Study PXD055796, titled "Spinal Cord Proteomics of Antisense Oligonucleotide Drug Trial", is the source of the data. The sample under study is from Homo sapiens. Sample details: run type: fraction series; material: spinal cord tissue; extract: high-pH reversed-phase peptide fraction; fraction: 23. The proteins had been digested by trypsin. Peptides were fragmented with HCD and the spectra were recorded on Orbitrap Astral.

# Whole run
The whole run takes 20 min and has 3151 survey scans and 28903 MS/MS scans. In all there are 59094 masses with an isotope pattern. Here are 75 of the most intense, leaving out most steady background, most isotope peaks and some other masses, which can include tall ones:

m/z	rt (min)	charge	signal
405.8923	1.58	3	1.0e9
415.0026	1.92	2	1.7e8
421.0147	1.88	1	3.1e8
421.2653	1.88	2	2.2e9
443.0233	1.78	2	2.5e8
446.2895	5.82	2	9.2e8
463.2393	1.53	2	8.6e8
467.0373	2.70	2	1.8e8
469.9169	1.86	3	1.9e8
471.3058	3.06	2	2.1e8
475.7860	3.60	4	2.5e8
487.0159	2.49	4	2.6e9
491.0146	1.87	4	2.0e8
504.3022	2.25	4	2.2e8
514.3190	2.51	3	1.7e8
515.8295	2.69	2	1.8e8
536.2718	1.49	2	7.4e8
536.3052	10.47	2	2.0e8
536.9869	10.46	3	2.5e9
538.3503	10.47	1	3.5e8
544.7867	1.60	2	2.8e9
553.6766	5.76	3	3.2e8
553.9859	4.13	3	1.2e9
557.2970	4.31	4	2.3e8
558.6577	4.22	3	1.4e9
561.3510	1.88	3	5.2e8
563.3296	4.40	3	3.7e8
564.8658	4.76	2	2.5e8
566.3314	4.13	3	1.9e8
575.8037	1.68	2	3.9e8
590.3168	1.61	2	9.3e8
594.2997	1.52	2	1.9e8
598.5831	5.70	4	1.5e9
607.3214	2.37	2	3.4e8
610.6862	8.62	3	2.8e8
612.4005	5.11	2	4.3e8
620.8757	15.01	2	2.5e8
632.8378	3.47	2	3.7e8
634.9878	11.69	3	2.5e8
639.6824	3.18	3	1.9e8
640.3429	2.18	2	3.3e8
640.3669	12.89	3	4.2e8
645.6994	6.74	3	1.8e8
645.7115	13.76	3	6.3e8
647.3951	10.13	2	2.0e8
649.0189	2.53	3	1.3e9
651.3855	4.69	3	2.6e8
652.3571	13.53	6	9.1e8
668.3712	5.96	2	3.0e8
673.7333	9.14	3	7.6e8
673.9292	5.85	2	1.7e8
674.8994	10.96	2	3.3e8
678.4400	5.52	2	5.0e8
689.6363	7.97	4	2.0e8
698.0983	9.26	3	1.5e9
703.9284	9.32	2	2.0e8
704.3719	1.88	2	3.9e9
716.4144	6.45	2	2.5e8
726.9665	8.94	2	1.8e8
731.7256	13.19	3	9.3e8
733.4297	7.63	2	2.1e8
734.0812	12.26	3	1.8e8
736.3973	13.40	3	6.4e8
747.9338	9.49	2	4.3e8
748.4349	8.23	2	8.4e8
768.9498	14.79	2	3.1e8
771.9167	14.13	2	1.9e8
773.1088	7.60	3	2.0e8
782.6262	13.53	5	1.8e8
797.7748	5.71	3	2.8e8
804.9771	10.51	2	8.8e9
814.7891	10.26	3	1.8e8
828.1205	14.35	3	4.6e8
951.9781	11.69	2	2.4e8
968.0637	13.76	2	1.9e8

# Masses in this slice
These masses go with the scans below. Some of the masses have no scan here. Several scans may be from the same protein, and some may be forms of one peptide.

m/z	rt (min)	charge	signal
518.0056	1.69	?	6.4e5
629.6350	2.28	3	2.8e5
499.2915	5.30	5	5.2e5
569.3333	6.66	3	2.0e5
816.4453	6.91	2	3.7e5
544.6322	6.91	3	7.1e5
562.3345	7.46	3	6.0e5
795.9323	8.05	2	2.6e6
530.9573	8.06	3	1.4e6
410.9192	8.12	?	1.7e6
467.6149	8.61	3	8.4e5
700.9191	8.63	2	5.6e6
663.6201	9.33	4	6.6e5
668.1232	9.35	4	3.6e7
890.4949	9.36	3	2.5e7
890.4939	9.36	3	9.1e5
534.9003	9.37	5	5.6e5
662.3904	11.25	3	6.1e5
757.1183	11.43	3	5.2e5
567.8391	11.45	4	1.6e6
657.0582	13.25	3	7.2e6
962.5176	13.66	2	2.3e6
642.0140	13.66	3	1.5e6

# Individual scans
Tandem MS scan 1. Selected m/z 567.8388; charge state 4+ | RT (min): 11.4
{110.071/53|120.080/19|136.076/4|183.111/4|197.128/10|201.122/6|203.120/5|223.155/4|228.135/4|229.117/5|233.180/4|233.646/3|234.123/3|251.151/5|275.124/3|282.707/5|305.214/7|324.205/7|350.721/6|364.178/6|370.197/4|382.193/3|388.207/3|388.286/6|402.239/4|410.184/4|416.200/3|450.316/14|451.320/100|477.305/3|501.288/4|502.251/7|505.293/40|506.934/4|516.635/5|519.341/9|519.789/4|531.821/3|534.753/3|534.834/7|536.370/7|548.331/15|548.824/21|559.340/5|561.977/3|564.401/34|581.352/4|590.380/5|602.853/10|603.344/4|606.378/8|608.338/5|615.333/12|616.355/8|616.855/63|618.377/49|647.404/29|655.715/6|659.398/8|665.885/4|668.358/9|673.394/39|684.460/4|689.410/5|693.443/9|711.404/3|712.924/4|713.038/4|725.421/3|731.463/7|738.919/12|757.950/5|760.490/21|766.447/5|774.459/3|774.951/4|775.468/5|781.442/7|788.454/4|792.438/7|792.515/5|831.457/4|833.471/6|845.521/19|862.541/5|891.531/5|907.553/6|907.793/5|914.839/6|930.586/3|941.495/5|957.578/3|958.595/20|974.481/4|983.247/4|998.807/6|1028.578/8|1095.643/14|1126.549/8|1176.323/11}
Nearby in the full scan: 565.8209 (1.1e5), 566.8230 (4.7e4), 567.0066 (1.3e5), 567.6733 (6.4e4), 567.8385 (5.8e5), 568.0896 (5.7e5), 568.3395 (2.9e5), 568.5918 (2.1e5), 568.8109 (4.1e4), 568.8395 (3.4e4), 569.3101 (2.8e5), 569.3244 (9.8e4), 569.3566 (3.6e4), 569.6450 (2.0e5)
Potential peptides:
- [TMTpro]-AELINIHHLMVELK[TMTpro] (99%)
Peaks accounted for:
- 110.071: immonium H
- 201.122: int VE-CO
- 223.155: int IH-CO
- 228.135: int IN
- 229.117: int VE
- 251.151: int IH
- 275.124: int HH
- 282.707: y2 2+
- 305.214: cleaved tag
- 382.193: int HLM
- 388.207: int IHH
- 451.320: y1
- 477.305: a2
- 502.251: int NIHH
- 505.293: b2
- 548.331: b7 2+
- 564.401: y2
- 590.380: a3
- 608.338: b8-NH3 2+
- 616.855: b8 2+
- 618.377: b3
- 673.394: b9 2+
- 693.443: y3
- 731.463: b4
- 738.919: b10 2+
- 788.454: b11 2+
- 792.515: y4
- 845.521: b5
- 958.595: b6
- 1095.643: b7

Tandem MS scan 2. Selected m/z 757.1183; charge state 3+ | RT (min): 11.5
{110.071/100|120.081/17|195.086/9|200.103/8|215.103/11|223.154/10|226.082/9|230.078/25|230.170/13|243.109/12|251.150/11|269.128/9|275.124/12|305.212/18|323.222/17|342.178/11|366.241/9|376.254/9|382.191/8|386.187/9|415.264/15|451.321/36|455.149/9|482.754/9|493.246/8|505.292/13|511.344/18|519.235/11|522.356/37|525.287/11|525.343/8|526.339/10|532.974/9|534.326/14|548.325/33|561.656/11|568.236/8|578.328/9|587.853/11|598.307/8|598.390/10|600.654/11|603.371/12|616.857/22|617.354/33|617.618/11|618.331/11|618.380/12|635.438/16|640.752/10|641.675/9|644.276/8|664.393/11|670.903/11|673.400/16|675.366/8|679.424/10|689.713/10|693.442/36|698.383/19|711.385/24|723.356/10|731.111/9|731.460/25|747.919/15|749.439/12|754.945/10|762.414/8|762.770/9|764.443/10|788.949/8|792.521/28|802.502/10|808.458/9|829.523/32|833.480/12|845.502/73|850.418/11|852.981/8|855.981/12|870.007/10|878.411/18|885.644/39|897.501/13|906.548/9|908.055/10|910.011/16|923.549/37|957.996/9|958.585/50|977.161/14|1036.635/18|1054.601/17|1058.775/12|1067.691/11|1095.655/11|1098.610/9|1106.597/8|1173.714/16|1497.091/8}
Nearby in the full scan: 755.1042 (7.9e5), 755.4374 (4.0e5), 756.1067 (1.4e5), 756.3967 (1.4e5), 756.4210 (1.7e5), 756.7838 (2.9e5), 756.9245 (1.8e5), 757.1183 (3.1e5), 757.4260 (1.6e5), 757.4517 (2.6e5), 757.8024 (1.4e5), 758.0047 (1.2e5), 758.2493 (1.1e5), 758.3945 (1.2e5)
Potential peptides:
- [TMTpro]-AELINIHHLMVELK[TMTpro] as its M+1 isotope (99%)
Peaks accounted for:
- 110.071: immonium H
- 305.212: cleaved tag
- 376.254: b1
- 382.191: int HLM
- 451.321: y1
- 505.292: b2
- 548.325: b7 2+
- 616.857: b8 2+
- 617.354: b8 2+ 13C
- 618.380: b3
- 664.393: b9-H2O 2+
- 673.400: b9 2+
- 693.442: y3
- 731.460: b4
- 792.521: y4
- 845.502: b5
- 852.981: b12 2+
- 923.549: y5
- 958.585: b6
- 1036.635: y6
- 1095.655: b7
- 1173.714: y7

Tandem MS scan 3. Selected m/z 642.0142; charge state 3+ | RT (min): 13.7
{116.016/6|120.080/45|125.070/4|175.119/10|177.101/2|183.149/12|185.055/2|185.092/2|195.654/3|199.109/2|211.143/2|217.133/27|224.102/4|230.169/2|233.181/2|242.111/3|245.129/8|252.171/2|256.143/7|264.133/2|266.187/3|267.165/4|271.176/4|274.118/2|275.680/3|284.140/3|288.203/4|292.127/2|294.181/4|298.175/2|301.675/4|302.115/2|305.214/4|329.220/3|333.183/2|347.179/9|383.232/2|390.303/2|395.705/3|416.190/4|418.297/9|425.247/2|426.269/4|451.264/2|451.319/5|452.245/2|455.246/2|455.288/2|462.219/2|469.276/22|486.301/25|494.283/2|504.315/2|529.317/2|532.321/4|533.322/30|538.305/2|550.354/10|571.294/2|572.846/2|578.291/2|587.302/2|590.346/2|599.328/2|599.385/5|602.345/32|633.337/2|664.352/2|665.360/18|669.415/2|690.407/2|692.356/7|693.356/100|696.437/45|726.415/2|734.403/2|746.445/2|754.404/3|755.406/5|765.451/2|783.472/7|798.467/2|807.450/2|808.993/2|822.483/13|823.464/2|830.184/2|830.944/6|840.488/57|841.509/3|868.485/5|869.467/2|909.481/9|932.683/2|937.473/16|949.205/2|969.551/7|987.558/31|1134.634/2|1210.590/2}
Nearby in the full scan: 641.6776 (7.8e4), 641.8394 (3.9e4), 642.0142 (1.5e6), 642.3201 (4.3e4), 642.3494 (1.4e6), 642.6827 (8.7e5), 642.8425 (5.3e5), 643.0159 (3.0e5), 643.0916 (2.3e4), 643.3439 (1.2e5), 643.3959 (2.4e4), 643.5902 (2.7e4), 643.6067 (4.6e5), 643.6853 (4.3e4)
Potential peptides:
- [TMTpro]-LDC[Carbamidomethyl]PFFGSPIPTLR (99%)
Peaks accounted for:
- 120.080: immonium F
- 175.119: y1
- 183.149: int PI-CO
- 185.092: int SP
- 199.109: int PT
- 211.143: int PI
- 217.133: int PF-CO
- 224.102: int GSP-H2O
- 242.111: int GSP
- 245.129: int PF
- 271.176: y2-NH3
- 274.118: int FGS-H2O
- 288.203: y2
- 292.127: int FGS
- 298.175: int SPI
- 305.214: cleaved tag
- 383.232: y7-H2O 2+
- 390.303: a1
- 418.297: b1
- 469.276: y4-NH3
- 486.301: y4
- 494.283: y9 2+
- 533.322: b2
- 599.385: y5
- 665.360: a3
- 693.356: b3
- 696.437: y6
- 765.451: y7-H2O
- 783.472: y7
- 822.483: y8-H2O
- 823.464: y8-NH3
- 840.488: y8
- 909.481: a5
- 937.473: b5
- 969.551: y9-H2O
- 987.558: y9
- 1134.634: y10
- 1210.590: b8-H2O

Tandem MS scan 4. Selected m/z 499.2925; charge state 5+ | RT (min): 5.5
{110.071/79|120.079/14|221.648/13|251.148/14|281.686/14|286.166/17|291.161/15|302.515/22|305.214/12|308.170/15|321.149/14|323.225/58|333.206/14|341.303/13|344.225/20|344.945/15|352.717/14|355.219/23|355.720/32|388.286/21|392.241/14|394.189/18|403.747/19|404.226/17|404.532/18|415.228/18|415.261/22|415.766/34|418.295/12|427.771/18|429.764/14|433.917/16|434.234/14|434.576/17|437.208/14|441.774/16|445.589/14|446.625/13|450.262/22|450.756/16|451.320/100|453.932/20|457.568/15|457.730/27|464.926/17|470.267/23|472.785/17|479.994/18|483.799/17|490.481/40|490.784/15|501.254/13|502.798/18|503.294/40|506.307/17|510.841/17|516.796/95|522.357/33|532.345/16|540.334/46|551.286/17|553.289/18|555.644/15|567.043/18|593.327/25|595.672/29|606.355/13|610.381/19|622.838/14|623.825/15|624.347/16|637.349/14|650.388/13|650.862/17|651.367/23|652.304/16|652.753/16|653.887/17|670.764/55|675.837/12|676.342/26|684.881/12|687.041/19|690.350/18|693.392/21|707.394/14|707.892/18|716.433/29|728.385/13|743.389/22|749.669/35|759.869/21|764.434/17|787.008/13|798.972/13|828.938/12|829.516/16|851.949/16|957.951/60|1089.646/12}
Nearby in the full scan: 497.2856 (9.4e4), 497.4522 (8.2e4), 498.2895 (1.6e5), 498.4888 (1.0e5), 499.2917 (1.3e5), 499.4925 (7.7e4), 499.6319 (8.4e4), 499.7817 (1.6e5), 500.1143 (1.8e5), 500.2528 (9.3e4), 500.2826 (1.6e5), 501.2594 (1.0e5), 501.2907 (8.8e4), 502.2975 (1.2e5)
Potential peptides:
- [TMTpro]-TRFPPEPNGILHIGHAK[TMTpro] (99%)
Peaks accounted for:
- 110.071: immonium H
- 120.079: immonium F
- 281.686: b2 2+
- 305.214: cleaved tag
- 308.170: int HIG
- 355.219: b3 2+
- 403.747: b4 2+
- 415.261: y5 2+
- 451.320: y1
- 483.799: y6 2+
- 516.796: b6 2+
- 522.357: y2
- 540.334: y7 2+
- 650.862: b9 2+
- 651.367: b9 2+ 13C
- 707.394: b10 2+
- 707.892: b10 2+ 13C
- 716.433: y4
- 829.516: y5

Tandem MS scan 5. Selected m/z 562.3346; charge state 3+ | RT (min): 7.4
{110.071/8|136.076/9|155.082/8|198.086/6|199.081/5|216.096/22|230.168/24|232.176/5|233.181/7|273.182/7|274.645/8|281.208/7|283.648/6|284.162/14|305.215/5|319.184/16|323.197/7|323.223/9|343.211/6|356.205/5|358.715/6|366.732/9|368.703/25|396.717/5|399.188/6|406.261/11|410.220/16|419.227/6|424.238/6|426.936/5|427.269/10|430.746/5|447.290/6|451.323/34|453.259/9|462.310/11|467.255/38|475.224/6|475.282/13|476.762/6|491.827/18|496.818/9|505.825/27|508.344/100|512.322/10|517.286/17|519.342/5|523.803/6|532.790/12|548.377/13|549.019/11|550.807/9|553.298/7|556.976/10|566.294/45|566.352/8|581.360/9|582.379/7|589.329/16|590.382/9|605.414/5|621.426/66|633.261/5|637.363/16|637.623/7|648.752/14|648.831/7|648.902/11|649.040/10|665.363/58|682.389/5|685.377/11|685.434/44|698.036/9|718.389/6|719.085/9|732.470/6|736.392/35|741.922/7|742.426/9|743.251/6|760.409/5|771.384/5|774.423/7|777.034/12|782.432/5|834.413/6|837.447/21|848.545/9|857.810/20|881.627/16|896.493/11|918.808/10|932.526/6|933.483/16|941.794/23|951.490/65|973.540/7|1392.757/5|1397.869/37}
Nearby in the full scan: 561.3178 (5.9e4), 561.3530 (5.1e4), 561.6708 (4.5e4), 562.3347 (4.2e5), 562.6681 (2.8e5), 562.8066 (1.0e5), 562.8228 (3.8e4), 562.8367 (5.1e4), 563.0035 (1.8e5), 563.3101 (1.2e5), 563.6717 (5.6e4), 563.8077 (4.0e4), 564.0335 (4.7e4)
Potential peptides:
- [TMTpro]-TC[Carbamidomethyl]VATNILGK[TMTpro] (99%)
Peaks accounted for:
- 305.215: cleaved tag
- 406.261: b1
- 451.323: y1
- 508.344: y2
- 566.294: b2
- 621.426: y3
- 637.363: a3
- 665.363: b3
- 718.389: b4-H2O
- 736.392: b4
- 837.447: b5
- 848.545: y5
- 933.483: b6-H2O
- 951.490: b6

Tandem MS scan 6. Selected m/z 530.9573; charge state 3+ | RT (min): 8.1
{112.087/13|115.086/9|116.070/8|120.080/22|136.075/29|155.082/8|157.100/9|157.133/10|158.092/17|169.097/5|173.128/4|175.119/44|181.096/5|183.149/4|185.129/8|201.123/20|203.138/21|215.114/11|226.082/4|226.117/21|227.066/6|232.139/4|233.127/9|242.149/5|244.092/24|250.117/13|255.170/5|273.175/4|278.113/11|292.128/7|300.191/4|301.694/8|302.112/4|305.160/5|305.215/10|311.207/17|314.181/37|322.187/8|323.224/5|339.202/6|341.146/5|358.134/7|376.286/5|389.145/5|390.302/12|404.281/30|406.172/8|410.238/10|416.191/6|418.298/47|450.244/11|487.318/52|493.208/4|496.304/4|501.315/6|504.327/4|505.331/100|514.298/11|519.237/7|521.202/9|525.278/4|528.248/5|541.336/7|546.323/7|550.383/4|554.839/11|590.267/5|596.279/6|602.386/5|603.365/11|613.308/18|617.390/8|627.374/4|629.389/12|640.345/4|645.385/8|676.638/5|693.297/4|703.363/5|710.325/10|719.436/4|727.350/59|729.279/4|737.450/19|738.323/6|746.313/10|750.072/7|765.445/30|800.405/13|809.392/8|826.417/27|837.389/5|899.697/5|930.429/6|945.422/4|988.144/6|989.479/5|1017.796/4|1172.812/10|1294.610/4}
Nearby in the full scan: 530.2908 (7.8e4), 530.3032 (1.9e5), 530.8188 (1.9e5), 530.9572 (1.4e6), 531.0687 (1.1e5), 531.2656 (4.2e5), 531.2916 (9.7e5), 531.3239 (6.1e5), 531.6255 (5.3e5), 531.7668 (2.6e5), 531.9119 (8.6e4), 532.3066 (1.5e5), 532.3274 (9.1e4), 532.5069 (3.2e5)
Potential peptides:
- [TMTpro]-LSPYVNYQFR (99%)
Peaks accounted for:
- 112.087: immonium R-NH3
- 120.080: immonium F
- 136.075: immonium Y
- 158.092: y1-NH3
- 175.119: y1
- 250.117: int NY-CO
- 278.113: int NY
- 292.128: int YQ
- 305.160: y2-NH3
- 305.215: cleaved tag
- 322.187: y2
- 390.302: a1
- 406.172: int NYQ
- 418.298: b1
- 450.244: y3
- 487.318: b2-H2O
- 505.331: b2
- 525.278: prec-NH3 3+
- 596.279: y4-NH3
- 602.386: b3
- 613.308: y4
- 710.325: y5-NH3
- 727.350: y5
- 737.450: a4
- 765.445: b4
- 809.392: y6-NH3
- 826.417: y6
- 989.479: y7

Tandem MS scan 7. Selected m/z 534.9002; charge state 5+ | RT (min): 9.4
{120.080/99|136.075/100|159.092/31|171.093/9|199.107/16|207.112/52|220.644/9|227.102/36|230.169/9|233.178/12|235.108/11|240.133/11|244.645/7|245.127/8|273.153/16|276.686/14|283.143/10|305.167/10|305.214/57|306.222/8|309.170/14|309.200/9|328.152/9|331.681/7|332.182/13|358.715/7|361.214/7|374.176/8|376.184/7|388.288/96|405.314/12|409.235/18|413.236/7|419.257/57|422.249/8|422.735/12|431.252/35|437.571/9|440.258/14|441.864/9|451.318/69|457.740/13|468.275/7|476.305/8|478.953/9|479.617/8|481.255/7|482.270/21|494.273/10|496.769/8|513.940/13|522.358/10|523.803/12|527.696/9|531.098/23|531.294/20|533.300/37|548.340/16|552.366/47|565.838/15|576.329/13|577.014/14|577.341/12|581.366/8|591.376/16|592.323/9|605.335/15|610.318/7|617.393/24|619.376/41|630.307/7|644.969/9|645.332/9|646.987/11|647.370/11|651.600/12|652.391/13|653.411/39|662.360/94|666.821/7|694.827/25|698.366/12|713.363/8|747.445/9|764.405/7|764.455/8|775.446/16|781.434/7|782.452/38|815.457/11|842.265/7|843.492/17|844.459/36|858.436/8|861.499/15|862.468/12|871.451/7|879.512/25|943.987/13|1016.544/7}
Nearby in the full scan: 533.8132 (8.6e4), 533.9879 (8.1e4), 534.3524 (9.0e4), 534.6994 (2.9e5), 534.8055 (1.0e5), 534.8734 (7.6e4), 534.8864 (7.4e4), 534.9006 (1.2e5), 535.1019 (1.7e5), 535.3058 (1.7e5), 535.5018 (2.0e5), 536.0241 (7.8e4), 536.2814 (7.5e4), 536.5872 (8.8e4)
Potential peptides:
- [TMTpro]-NWGLSFYADK[TMTpro]PETTK[TMTpro] as its M+1 isotope (99%)
Peaks accounted for:
- 120.080: immonium F
- 136.075: immonium Y
- 159.092: immonium W
- 199.107: int PE-CO
- 207.112: int SF-CO
- 227.102: int PE
- 235.108: int SF
- 276.686: y2 2+
- 305.214: cleaved tag
- 328.152: int PET
- 419.257: b1
- 431.252: y5-H2O 2+
- 440.258: y5 2+
- 451.318: y1
- 531.098: prec-H2O 5+
- 531.294: prec-NH3 5+
- 552.366: y2
- 577.341: a2
- 605.335: b2
- 619.376: int ADK[TMTpro]
- 645.332: b3-NH3
- 653.411: y3
- 662.360: b3
- 747.445: a4
- 764.455: y4-H2O
- 775.446: b4
- 782.452: y4
- 844.459: b5-H2O
- 861.499: y5-H2O
- 862.468: b5
- 879.512: y5

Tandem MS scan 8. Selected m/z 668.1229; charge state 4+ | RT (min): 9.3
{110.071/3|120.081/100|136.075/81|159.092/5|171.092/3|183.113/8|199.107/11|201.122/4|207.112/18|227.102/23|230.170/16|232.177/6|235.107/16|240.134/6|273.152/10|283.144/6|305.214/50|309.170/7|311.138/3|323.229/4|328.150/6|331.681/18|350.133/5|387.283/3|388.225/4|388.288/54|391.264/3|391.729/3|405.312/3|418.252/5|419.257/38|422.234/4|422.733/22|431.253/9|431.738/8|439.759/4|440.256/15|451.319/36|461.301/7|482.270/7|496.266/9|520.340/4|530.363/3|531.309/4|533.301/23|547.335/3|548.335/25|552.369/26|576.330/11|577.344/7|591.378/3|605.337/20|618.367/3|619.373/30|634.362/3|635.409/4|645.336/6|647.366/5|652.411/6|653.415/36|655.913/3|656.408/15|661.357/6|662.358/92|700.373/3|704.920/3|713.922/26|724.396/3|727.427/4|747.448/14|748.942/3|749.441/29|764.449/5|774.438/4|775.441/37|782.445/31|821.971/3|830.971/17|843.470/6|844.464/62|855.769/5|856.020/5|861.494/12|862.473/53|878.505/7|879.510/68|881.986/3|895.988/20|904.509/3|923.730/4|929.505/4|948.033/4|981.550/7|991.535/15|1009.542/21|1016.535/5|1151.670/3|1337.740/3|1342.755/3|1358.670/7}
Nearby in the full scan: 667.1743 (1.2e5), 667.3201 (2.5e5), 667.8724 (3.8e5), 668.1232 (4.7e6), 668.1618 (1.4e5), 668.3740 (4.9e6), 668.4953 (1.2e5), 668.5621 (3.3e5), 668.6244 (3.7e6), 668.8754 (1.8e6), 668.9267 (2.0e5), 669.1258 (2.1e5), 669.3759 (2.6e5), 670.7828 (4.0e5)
Potential peptides:
- [TMTpro]-NWGLSFYADK[TMTpro]PETTK[TMTpro] (99%)
Peaks accounted for:
- 120.081: immonium F
- 136.075: immonium Y
- 159.092: immonium W
- 183.113: int LS-H2O
- 199.107: int PE-CO
- 201.122: int LS
- 207.112: int SF-CO
- 227.102: int PE
- 235.107: int SF
- 283.144: int FY-CO
- 305.214: cleaved tag
- 311.138: int FY
- 328.150: int PET
- 350.133: int YAD
- 391.264: a1
- 391.729: y4 2+
- 419.257: b1
- 431.253: y5-H2O 2+
- 440.256: y5 2+
- 451.319: y1
- 520.340: int DK[TMTpro]-CO
- 530.363: int K[TMTpro]P
- 548.335: int DK[TMTpro]
- 552.369: y2
- 577.344: a2
- 605.337: b2
- 619.373: int ADK[TMTpro]
- 634.362: a3
- 635.409: y3-H2O
- 645.336: b3-NH3
- 653.415: y3
- 656.408: y6 2+
- 662.358: b3
- 704.920: y7-H2O 2+
- 713.922: y7 2+
- 747.448: a4
- 749.441: y8 2+
- 764.449: y4-H2O
- 775.441: b4
- 821.971: y9-H2O 2+
- 830.971: y9 2+
- 844.464: b5-H2O
- 861.494: y5-H2O
- 862.473: b5
- 879.510: y5
- 895.988: b10 2+
- 904.509: y10 2+
- 981.550: a6
- 991.535: b6-H2O
- 1009.542: b6
- 1358.670: b9

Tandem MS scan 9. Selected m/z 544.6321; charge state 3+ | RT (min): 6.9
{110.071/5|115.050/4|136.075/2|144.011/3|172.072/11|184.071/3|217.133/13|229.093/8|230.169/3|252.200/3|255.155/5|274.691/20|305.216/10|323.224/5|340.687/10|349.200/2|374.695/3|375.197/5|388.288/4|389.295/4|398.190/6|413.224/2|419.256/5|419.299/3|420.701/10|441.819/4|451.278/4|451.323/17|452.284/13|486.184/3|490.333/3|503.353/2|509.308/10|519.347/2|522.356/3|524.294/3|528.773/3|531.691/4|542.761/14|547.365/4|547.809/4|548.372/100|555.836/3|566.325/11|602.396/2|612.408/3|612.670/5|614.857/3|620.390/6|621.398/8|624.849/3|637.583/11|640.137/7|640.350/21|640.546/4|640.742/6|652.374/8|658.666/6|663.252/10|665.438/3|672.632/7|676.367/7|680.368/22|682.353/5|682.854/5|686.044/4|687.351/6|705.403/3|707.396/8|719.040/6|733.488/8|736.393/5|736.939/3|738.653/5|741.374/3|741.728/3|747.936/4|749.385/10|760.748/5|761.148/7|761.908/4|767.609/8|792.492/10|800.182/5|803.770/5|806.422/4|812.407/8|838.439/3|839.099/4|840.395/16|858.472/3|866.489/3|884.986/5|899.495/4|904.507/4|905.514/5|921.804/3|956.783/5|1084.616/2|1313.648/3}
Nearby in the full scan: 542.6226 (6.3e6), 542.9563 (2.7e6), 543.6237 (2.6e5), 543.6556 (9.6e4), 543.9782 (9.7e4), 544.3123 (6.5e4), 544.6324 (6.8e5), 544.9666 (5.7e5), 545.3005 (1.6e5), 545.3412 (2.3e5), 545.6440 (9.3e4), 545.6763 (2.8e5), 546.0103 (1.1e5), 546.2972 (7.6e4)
Potential peptides:
- [TMTpro]-FGGNC[Carbamidomethyl]PFPK[TMTpro] (99%)
Peaks accounted for:
- 229.093: int GGN
- 274.691: y2 2+
- 305.216: cleaved tag
- 451.323: y1
- 452.284: b1
- 509.308: b2
- 548.372: y2
- 566.325: b3
- 652.374: a4
- 680.368: b4
- 792.492: y4
- 812.407: a5
- 840.395: b5

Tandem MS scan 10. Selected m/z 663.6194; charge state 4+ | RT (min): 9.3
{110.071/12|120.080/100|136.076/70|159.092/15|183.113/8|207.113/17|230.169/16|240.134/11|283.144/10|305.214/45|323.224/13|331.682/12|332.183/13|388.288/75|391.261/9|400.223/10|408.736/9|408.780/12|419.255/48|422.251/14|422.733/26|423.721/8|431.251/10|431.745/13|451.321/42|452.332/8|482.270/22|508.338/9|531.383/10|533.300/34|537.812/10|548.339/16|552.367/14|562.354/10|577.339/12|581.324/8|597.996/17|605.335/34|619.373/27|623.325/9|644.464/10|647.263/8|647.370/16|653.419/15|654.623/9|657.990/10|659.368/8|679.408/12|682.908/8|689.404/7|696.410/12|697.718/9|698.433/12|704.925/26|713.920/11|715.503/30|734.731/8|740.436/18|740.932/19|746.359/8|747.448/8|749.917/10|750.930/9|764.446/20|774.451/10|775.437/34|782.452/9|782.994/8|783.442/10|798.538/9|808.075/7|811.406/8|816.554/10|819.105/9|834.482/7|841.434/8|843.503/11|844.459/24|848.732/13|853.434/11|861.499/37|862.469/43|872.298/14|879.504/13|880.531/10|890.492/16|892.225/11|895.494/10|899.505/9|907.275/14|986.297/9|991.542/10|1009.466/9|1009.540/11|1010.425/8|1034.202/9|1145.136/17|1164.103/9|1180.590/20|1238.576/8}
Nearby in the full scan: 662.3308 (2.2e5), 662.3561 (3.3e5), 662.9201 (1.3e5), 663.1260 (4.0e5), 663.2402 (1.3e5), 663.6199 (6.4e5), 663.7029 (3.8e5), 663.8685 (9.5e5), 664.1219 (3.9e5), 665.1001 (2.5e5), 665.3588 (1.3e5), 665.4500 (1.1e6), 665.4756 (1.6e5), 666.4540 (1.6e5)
Potential peptides: no confident match

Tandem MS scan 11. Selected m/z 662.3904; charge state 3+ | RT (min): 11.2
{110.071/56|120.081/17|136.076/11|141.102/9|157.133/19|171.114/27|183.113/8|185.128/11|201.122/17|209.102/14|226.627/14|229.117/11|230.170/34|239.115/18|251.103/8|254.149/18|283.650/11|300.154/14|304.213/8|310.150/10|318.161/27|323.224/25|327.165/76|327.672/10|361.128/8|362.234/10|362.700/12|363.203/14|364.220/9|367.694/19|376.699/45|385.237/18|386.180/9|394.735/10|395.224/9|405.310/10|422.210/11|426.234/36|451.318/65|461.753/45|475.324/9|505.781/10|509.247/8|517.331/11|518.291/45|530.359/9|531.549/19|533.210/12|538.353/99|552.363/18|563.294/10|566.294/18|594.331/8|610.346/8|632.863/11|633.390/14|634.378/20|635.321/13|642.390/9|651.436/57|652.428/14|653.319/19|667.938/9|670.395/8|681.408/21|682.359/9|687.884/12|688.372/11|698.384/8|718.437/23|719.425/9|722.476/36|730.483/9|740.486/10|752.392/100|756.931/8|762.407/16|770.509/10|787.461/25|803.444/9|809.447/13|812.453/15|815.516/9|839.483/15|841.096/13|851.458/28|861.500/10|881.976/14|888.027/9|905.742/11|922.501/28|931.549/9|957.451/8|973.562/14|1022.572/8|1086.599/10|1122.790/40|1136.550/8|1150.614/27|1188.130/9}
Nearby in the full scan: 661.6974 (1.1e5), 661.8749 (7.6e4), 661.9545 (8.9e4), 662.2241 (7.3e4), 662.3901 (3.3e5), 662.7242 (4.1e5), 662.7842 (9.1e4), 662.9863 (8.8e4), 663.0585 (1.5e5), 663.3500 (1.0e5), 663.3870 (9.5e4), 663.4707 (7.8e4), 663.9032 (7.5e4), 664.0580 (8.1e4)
Potential peptides:
- [TMTpro]-M[Oxidation]NSVVALDLAISK[TMTpro] (99%)
Peaks accounted for:
- 300.154: int ALD
- 451.318: y1
- 538.353: y2
- 566.294: b2
- 635.321: b3-H2O
- 651.436: y3
- 653.319: b3
- 722.476: y4
- 752.392: b4
- 787.461: b5-CH4SO
- 851.458: b5
- 922.501: b6
- 1150.614: b8

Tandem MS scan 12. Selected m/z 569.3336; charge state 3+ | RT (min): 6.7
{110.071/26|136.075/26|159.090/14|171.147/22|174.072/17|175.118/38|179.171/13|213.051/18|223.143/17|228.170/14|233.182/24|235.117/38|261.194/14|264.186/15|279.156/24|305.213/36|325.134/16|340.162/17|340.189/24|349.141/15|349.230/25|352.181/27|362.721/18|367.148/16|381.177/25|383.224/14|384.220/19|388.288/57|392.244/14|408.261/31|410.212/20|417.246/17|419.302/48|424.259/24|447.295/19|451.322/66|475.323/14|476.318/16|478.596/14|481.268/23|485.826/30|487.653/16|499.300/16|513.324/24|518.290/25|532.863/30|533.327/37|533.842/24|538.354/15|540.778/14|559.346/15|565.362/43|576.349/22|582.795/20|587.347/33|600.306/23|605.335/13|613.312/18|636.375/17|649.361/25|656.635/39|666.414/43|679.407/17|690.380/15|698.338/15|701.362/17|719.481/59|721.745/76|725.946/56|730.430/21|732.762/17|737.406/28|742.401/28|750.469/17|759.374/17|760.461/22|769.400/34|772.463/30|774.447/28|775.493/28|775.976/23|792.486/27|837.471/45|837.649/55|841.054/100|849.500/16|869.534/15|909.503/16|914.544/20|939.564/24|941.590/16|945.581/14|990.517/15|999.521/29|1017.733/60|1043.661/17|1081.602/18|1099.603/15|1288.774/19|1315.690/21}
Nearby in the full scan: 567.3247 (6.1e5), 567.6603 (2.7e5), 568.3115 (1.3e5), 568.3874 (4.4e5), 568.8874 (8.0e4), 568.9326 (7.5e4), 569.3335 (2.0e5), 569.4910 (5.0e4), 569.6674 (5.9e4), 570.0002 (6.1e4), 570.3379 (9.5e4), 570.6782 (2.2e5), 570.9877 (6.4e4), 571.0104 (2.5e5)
Potential peptides:
- [TMTpro]-LDPHFLNNK[TMTpro] (90%)
Peaks accounted for:
- 110.071: immonium H
- 305.213: cleaved tag
- 384.220: b4 2+
- 451.322: y1
- 533.327: b2
- 565.362: y2
- 587.347: y7 2+
- 679.407: y3
- 792.486: y4
- 939.564: y5

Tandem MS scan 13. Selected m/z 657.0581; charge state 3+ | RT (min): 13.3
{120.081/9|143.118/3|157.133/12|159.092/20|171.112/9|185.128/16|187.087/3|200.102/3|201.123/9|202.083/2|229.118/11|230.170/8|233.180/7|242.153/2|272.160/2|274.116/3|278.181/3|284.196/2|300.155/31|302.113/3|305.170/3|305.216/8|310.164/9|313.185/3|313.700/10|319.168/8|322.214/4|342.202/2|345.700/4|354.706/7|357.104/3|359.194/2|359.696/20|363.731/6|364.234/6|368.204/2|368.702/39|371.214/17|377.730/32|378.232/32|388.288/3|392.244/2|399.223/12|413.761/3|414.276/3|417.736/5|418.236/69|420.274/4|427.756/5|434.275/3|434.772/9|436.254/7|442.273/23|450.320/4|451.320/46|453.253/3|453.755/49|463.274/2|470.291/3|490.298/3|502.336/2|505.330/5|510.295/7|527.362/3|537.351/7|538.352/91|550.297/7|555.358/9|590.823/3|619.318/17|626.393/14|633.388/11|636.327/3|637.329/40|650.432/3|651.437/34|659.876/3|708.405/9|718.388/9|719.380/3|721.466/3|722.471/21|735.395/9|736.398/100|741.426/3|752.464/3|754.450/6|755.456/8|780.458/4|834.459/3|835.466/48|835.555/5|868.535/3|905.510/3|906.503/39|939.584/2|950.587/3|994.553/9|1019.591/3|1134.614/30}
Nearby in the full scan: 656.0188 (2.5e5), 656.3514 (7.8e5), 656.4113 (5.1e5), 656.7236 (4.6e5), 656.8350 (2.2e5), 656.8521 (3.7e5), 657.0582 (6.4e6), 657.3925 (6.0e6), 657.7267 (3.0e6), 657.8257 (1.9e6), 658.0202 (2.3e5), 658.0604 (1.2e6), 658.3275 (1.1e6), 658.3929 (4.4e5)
Against scan 11, the neutral mass is about 16.00 Da lighter. Recurring here: that scan's y1, y2, y3 and y4. Shifted by that mass: that scan's b2 to 550.297, b3 to 637.329, b4 to 736.398, b5 to 835.466, b6 to 906.503.
Potential peptides:
- [TMTpro]-MNSVVALDLAISK[TMTpro] (99%)
Peaks accounted for:
- 143.118: int VA-CO
- 157.133: int AL-CO
- 171.112: int VA
- 185.128: int AL
- 201.123: int IS
- 202.083: int NS
- 229.118: int LD
- 272.160: int AIS
- 284.196: int VAL
- 300.155: int ALD
- 305.216: cleaved tag
- 342.202: int LDL
- 399.223: int VALD
- 436.254: b1
- 451.320: y1
- 538.352: y2
- 550.297: b2
- 619.318: b3-H2O
- 637.329: b3
- 651.437: y3
- 708.405: a4
- 718.388: b4-H2O
- 722.471: y4
- 736.398: b4
- 835.466: b5
- 835.555: y5
- 906.503: b6
- 950.587: y6
- 1019.591: b7
- 1134.614: b8

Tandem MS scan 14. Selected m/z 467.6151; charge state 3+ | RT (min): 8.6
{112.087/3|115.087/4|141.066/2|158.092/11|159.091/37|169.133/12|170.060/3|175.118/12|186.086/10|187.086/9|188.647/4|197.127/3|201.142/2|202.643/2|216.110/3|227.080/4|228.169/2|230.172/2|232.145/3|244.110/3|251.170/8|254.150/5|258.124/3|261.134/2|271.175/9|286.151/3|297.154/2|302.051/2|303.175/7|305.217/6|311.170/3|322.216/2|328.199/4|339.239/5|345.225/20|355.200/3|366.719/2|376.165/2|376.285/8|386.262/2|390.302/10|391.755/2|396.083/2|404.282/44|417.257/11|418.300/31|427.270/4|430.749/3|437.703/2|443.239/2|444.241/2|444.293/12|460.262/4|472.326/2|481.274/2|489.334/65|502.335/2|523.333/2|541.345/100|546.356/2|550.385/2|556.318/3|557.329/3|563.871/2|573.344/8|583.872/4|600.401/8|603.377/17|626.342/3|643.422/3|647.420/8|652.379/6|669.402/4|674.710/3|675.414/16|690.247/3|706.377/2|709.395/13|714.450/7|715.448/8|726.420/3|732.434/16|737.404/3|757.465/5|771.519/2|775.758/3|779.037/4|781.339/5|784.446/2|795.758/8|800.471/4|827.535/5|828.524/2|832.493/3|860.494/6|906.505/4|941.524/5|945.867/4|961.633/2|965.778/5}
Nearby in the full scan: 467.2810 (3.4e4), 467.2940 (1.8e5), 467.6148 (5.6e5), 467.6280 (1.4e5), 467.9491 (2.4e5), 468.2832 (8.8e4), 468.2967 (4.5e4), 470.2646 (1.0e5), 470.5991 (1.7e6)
Potential peptides:
- [TMTpro]-LAWGQPVGLR (99%)
Peaks accounted for:
- 112.087: immonium R-NH3
- 158.092: y1-NH3
- 159.091: immonium W
- 169.133: int PV-CO
- 175.118: y1
- 186.086: int GQ
- 197.127: int PV
- 254.150: int PVG
- 258.124: int AW
- 271.175: y5 2+
- 328.199: y3-NH3
- 345.225: y3
- 355.200: y7-NH3 2+
- 390.302: a1
- 418.300: b1
- 427.270: y4-NH3
- 444.293: y4
- 489.334: b2
- 541.345: y5
- 647.420: a3
- 652.379: y6-NH3
- 669.402: y6
- 675.414: b3
- 709.395: y7-NH3
- 726.420: y7
- 732.434: b4
- 832.493: a5
- 860.494: b5

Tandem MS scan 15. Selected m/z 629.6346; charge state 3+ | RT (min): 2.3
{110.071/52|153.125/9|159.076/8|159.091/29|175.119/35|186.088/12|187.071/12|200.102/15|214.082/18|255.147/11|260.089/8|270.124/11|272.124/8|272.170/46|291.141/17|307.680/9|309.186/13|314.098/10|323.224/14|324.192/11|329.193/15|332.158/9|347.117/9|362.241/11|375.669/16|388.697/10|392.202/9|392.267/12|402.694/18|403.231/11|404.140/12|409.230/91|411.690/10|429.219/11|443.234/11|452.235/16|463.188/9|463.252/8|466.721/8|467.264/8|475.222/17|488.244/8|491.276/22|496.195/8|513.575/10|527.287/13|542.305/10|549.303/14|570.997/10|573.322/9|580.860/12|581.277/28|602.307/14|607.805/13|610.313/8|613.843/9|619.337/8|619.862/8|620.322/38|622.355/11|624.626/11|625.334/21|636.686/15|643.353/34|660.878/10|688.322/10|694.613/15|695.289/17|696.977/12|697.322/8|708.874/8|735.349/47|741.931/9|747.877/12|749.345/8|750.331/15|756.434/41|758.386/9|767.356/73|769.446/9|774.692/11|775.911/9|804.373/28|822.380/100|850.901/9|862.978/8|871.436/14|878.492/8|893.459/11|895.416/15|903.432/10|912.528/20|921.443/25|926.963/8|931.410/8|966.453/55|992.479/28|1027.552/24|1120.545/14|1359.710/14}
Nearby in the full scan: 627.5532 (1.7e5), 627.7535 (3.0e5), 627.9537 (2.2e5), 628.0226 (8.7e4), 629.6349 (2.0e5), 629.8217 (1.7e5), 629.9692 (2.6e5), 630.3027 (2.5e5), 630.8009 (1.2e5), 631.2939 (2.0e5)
Potential peptides:
- [TMTpro]-GEEDSVAQWGDHPR (99%)
Peaks accounted for:
- 110.071: immonium H
- 159.091: immonium W
- 175.119: y1
- 200.102: int AQ
- 255.147: y2-NH3
- 272.170: y2
- 291.141: y5 2+
- 362.241: b1
- 375.669: y6-NH3 2+
- 392.202: y3-NH3
- 409.230: y3
- 475.222: y8-NH3 2+
- 491.276: b2
- 496.195: int WGDH
- 581.277: y5
- 602.307: b3-H2O
- 620.322: b3
- 735.349: b4
- 749.345: y6-H2O
- 750.331: y6-NH3
- 767.356: y6
- 804.373: b5-H2O
- 822.380: b5
- 895.416: y7
- 903.432: b6-H2O
- 921.443: b6
- 966.453: y8
- 992.479: b7
- 1120.545: b8

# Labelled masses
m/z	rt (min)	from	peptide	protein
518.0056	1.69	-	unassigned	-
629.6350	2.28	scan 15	[TMTpro]-GEEDSVAQWGDHPR	KIAA1671
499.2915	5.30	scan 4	[TMTpro]-TRFPPEPNGILHIGHAK[TMTpro]	QARS1
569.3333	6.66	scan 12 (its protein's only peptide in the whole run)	[TMTpro]-LDPHFLNNK[TMTpro]	ABTB2 (or a close relative) (rests on one peptide)
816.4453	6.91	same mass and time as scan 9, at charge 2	[TMTpro]-FGGNC[Carbamidomethyl]PFPK[TMTpro]	KIAA1671
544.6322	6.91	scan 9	[TMTpro]-FGGNC[Carbamidomethyl]PFPK[TMTpro]	KIAA1671
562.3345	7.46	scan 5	[TMTpro]-TC[Carbamidomethyl]VATNILGK[TMTpro]	NFASC
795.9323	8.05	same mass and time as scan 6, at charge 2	[TMTpro]-LSPYVNYQFR	NFASC
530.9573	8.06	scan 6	[TMTpro]-LSPYVNYQFR	NFASC
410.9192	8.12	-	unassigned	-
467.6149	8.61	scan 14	[TMTpro]-LAWGQPVGLR	QARS1
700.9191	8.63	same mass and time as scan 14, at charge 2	[TMTpro]-LAWGQPVGLR	QARS1
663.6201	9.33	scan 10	unassigned	-
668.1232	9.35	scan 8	[TMTpro]-NWGLSFYADK[TMTpro]PETTK[TMTpro]	ORM2
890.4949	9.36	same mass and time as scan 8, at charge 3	[TMTpro]-NWGLSFYADK[TMTpro]PETTK[TMTpro]	ORM2
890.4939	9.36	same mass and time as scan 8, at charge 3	[TMTpro]-NWGLSFYADK[TMTpro]PETTK[TMTpro]	ORM2
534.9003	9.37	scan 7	[TMTpro]-NWGLSFYADK[TMTpro]PETTK[TMTpro] as its M+1 isotope	ORM2
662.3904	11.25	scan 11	[TMTpro]-M[Oxidation]NSVVALDLAISK[TMTpro]	NID1
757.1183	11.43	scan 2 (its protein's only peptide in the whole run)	[TMTpro]-AELINIHHLMVELK[TMTpro] as its M+1 isotope	VPS52 (rests on one peptide)
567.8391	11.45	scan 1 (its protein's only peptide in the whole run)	[TMTpro]-AELINIHHLMVELK[TMTpro]	VPS52 (rests on one peptide)
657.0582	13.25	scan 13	[TMTpro]-MNSVVALDLAISK[TMTpro]	NID1
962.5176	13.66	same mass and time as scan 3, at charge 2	[TMTpro]-LDC[Carbamidomethyl]PFFGSPIPTLR	NFASC
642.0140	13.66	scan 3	[TMTpro]-LDC[Carbamidomethyl]PFFGSPIPTLR	NFASC

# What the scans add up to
- Scans 3, 5 and 6: 3 peptides of Neurofascin (NFASC, O94856). These scans cover residues 450-463, 500-509 and 692-701 of its 1347 residues.
- Scans 4 and 14: 2 peptides of Glutamine--tRNA ligase (QARS1, P47897). These scans cover residues 266-282 and 630-639 of its 775 residues.
- Scans 9 and 15: 2 peptides of Uncharacterized protein KIAA1671 (KIAA1671, Q9BY89). These scans cover residues 813-821 and 1383-1396 of its 1806 residues.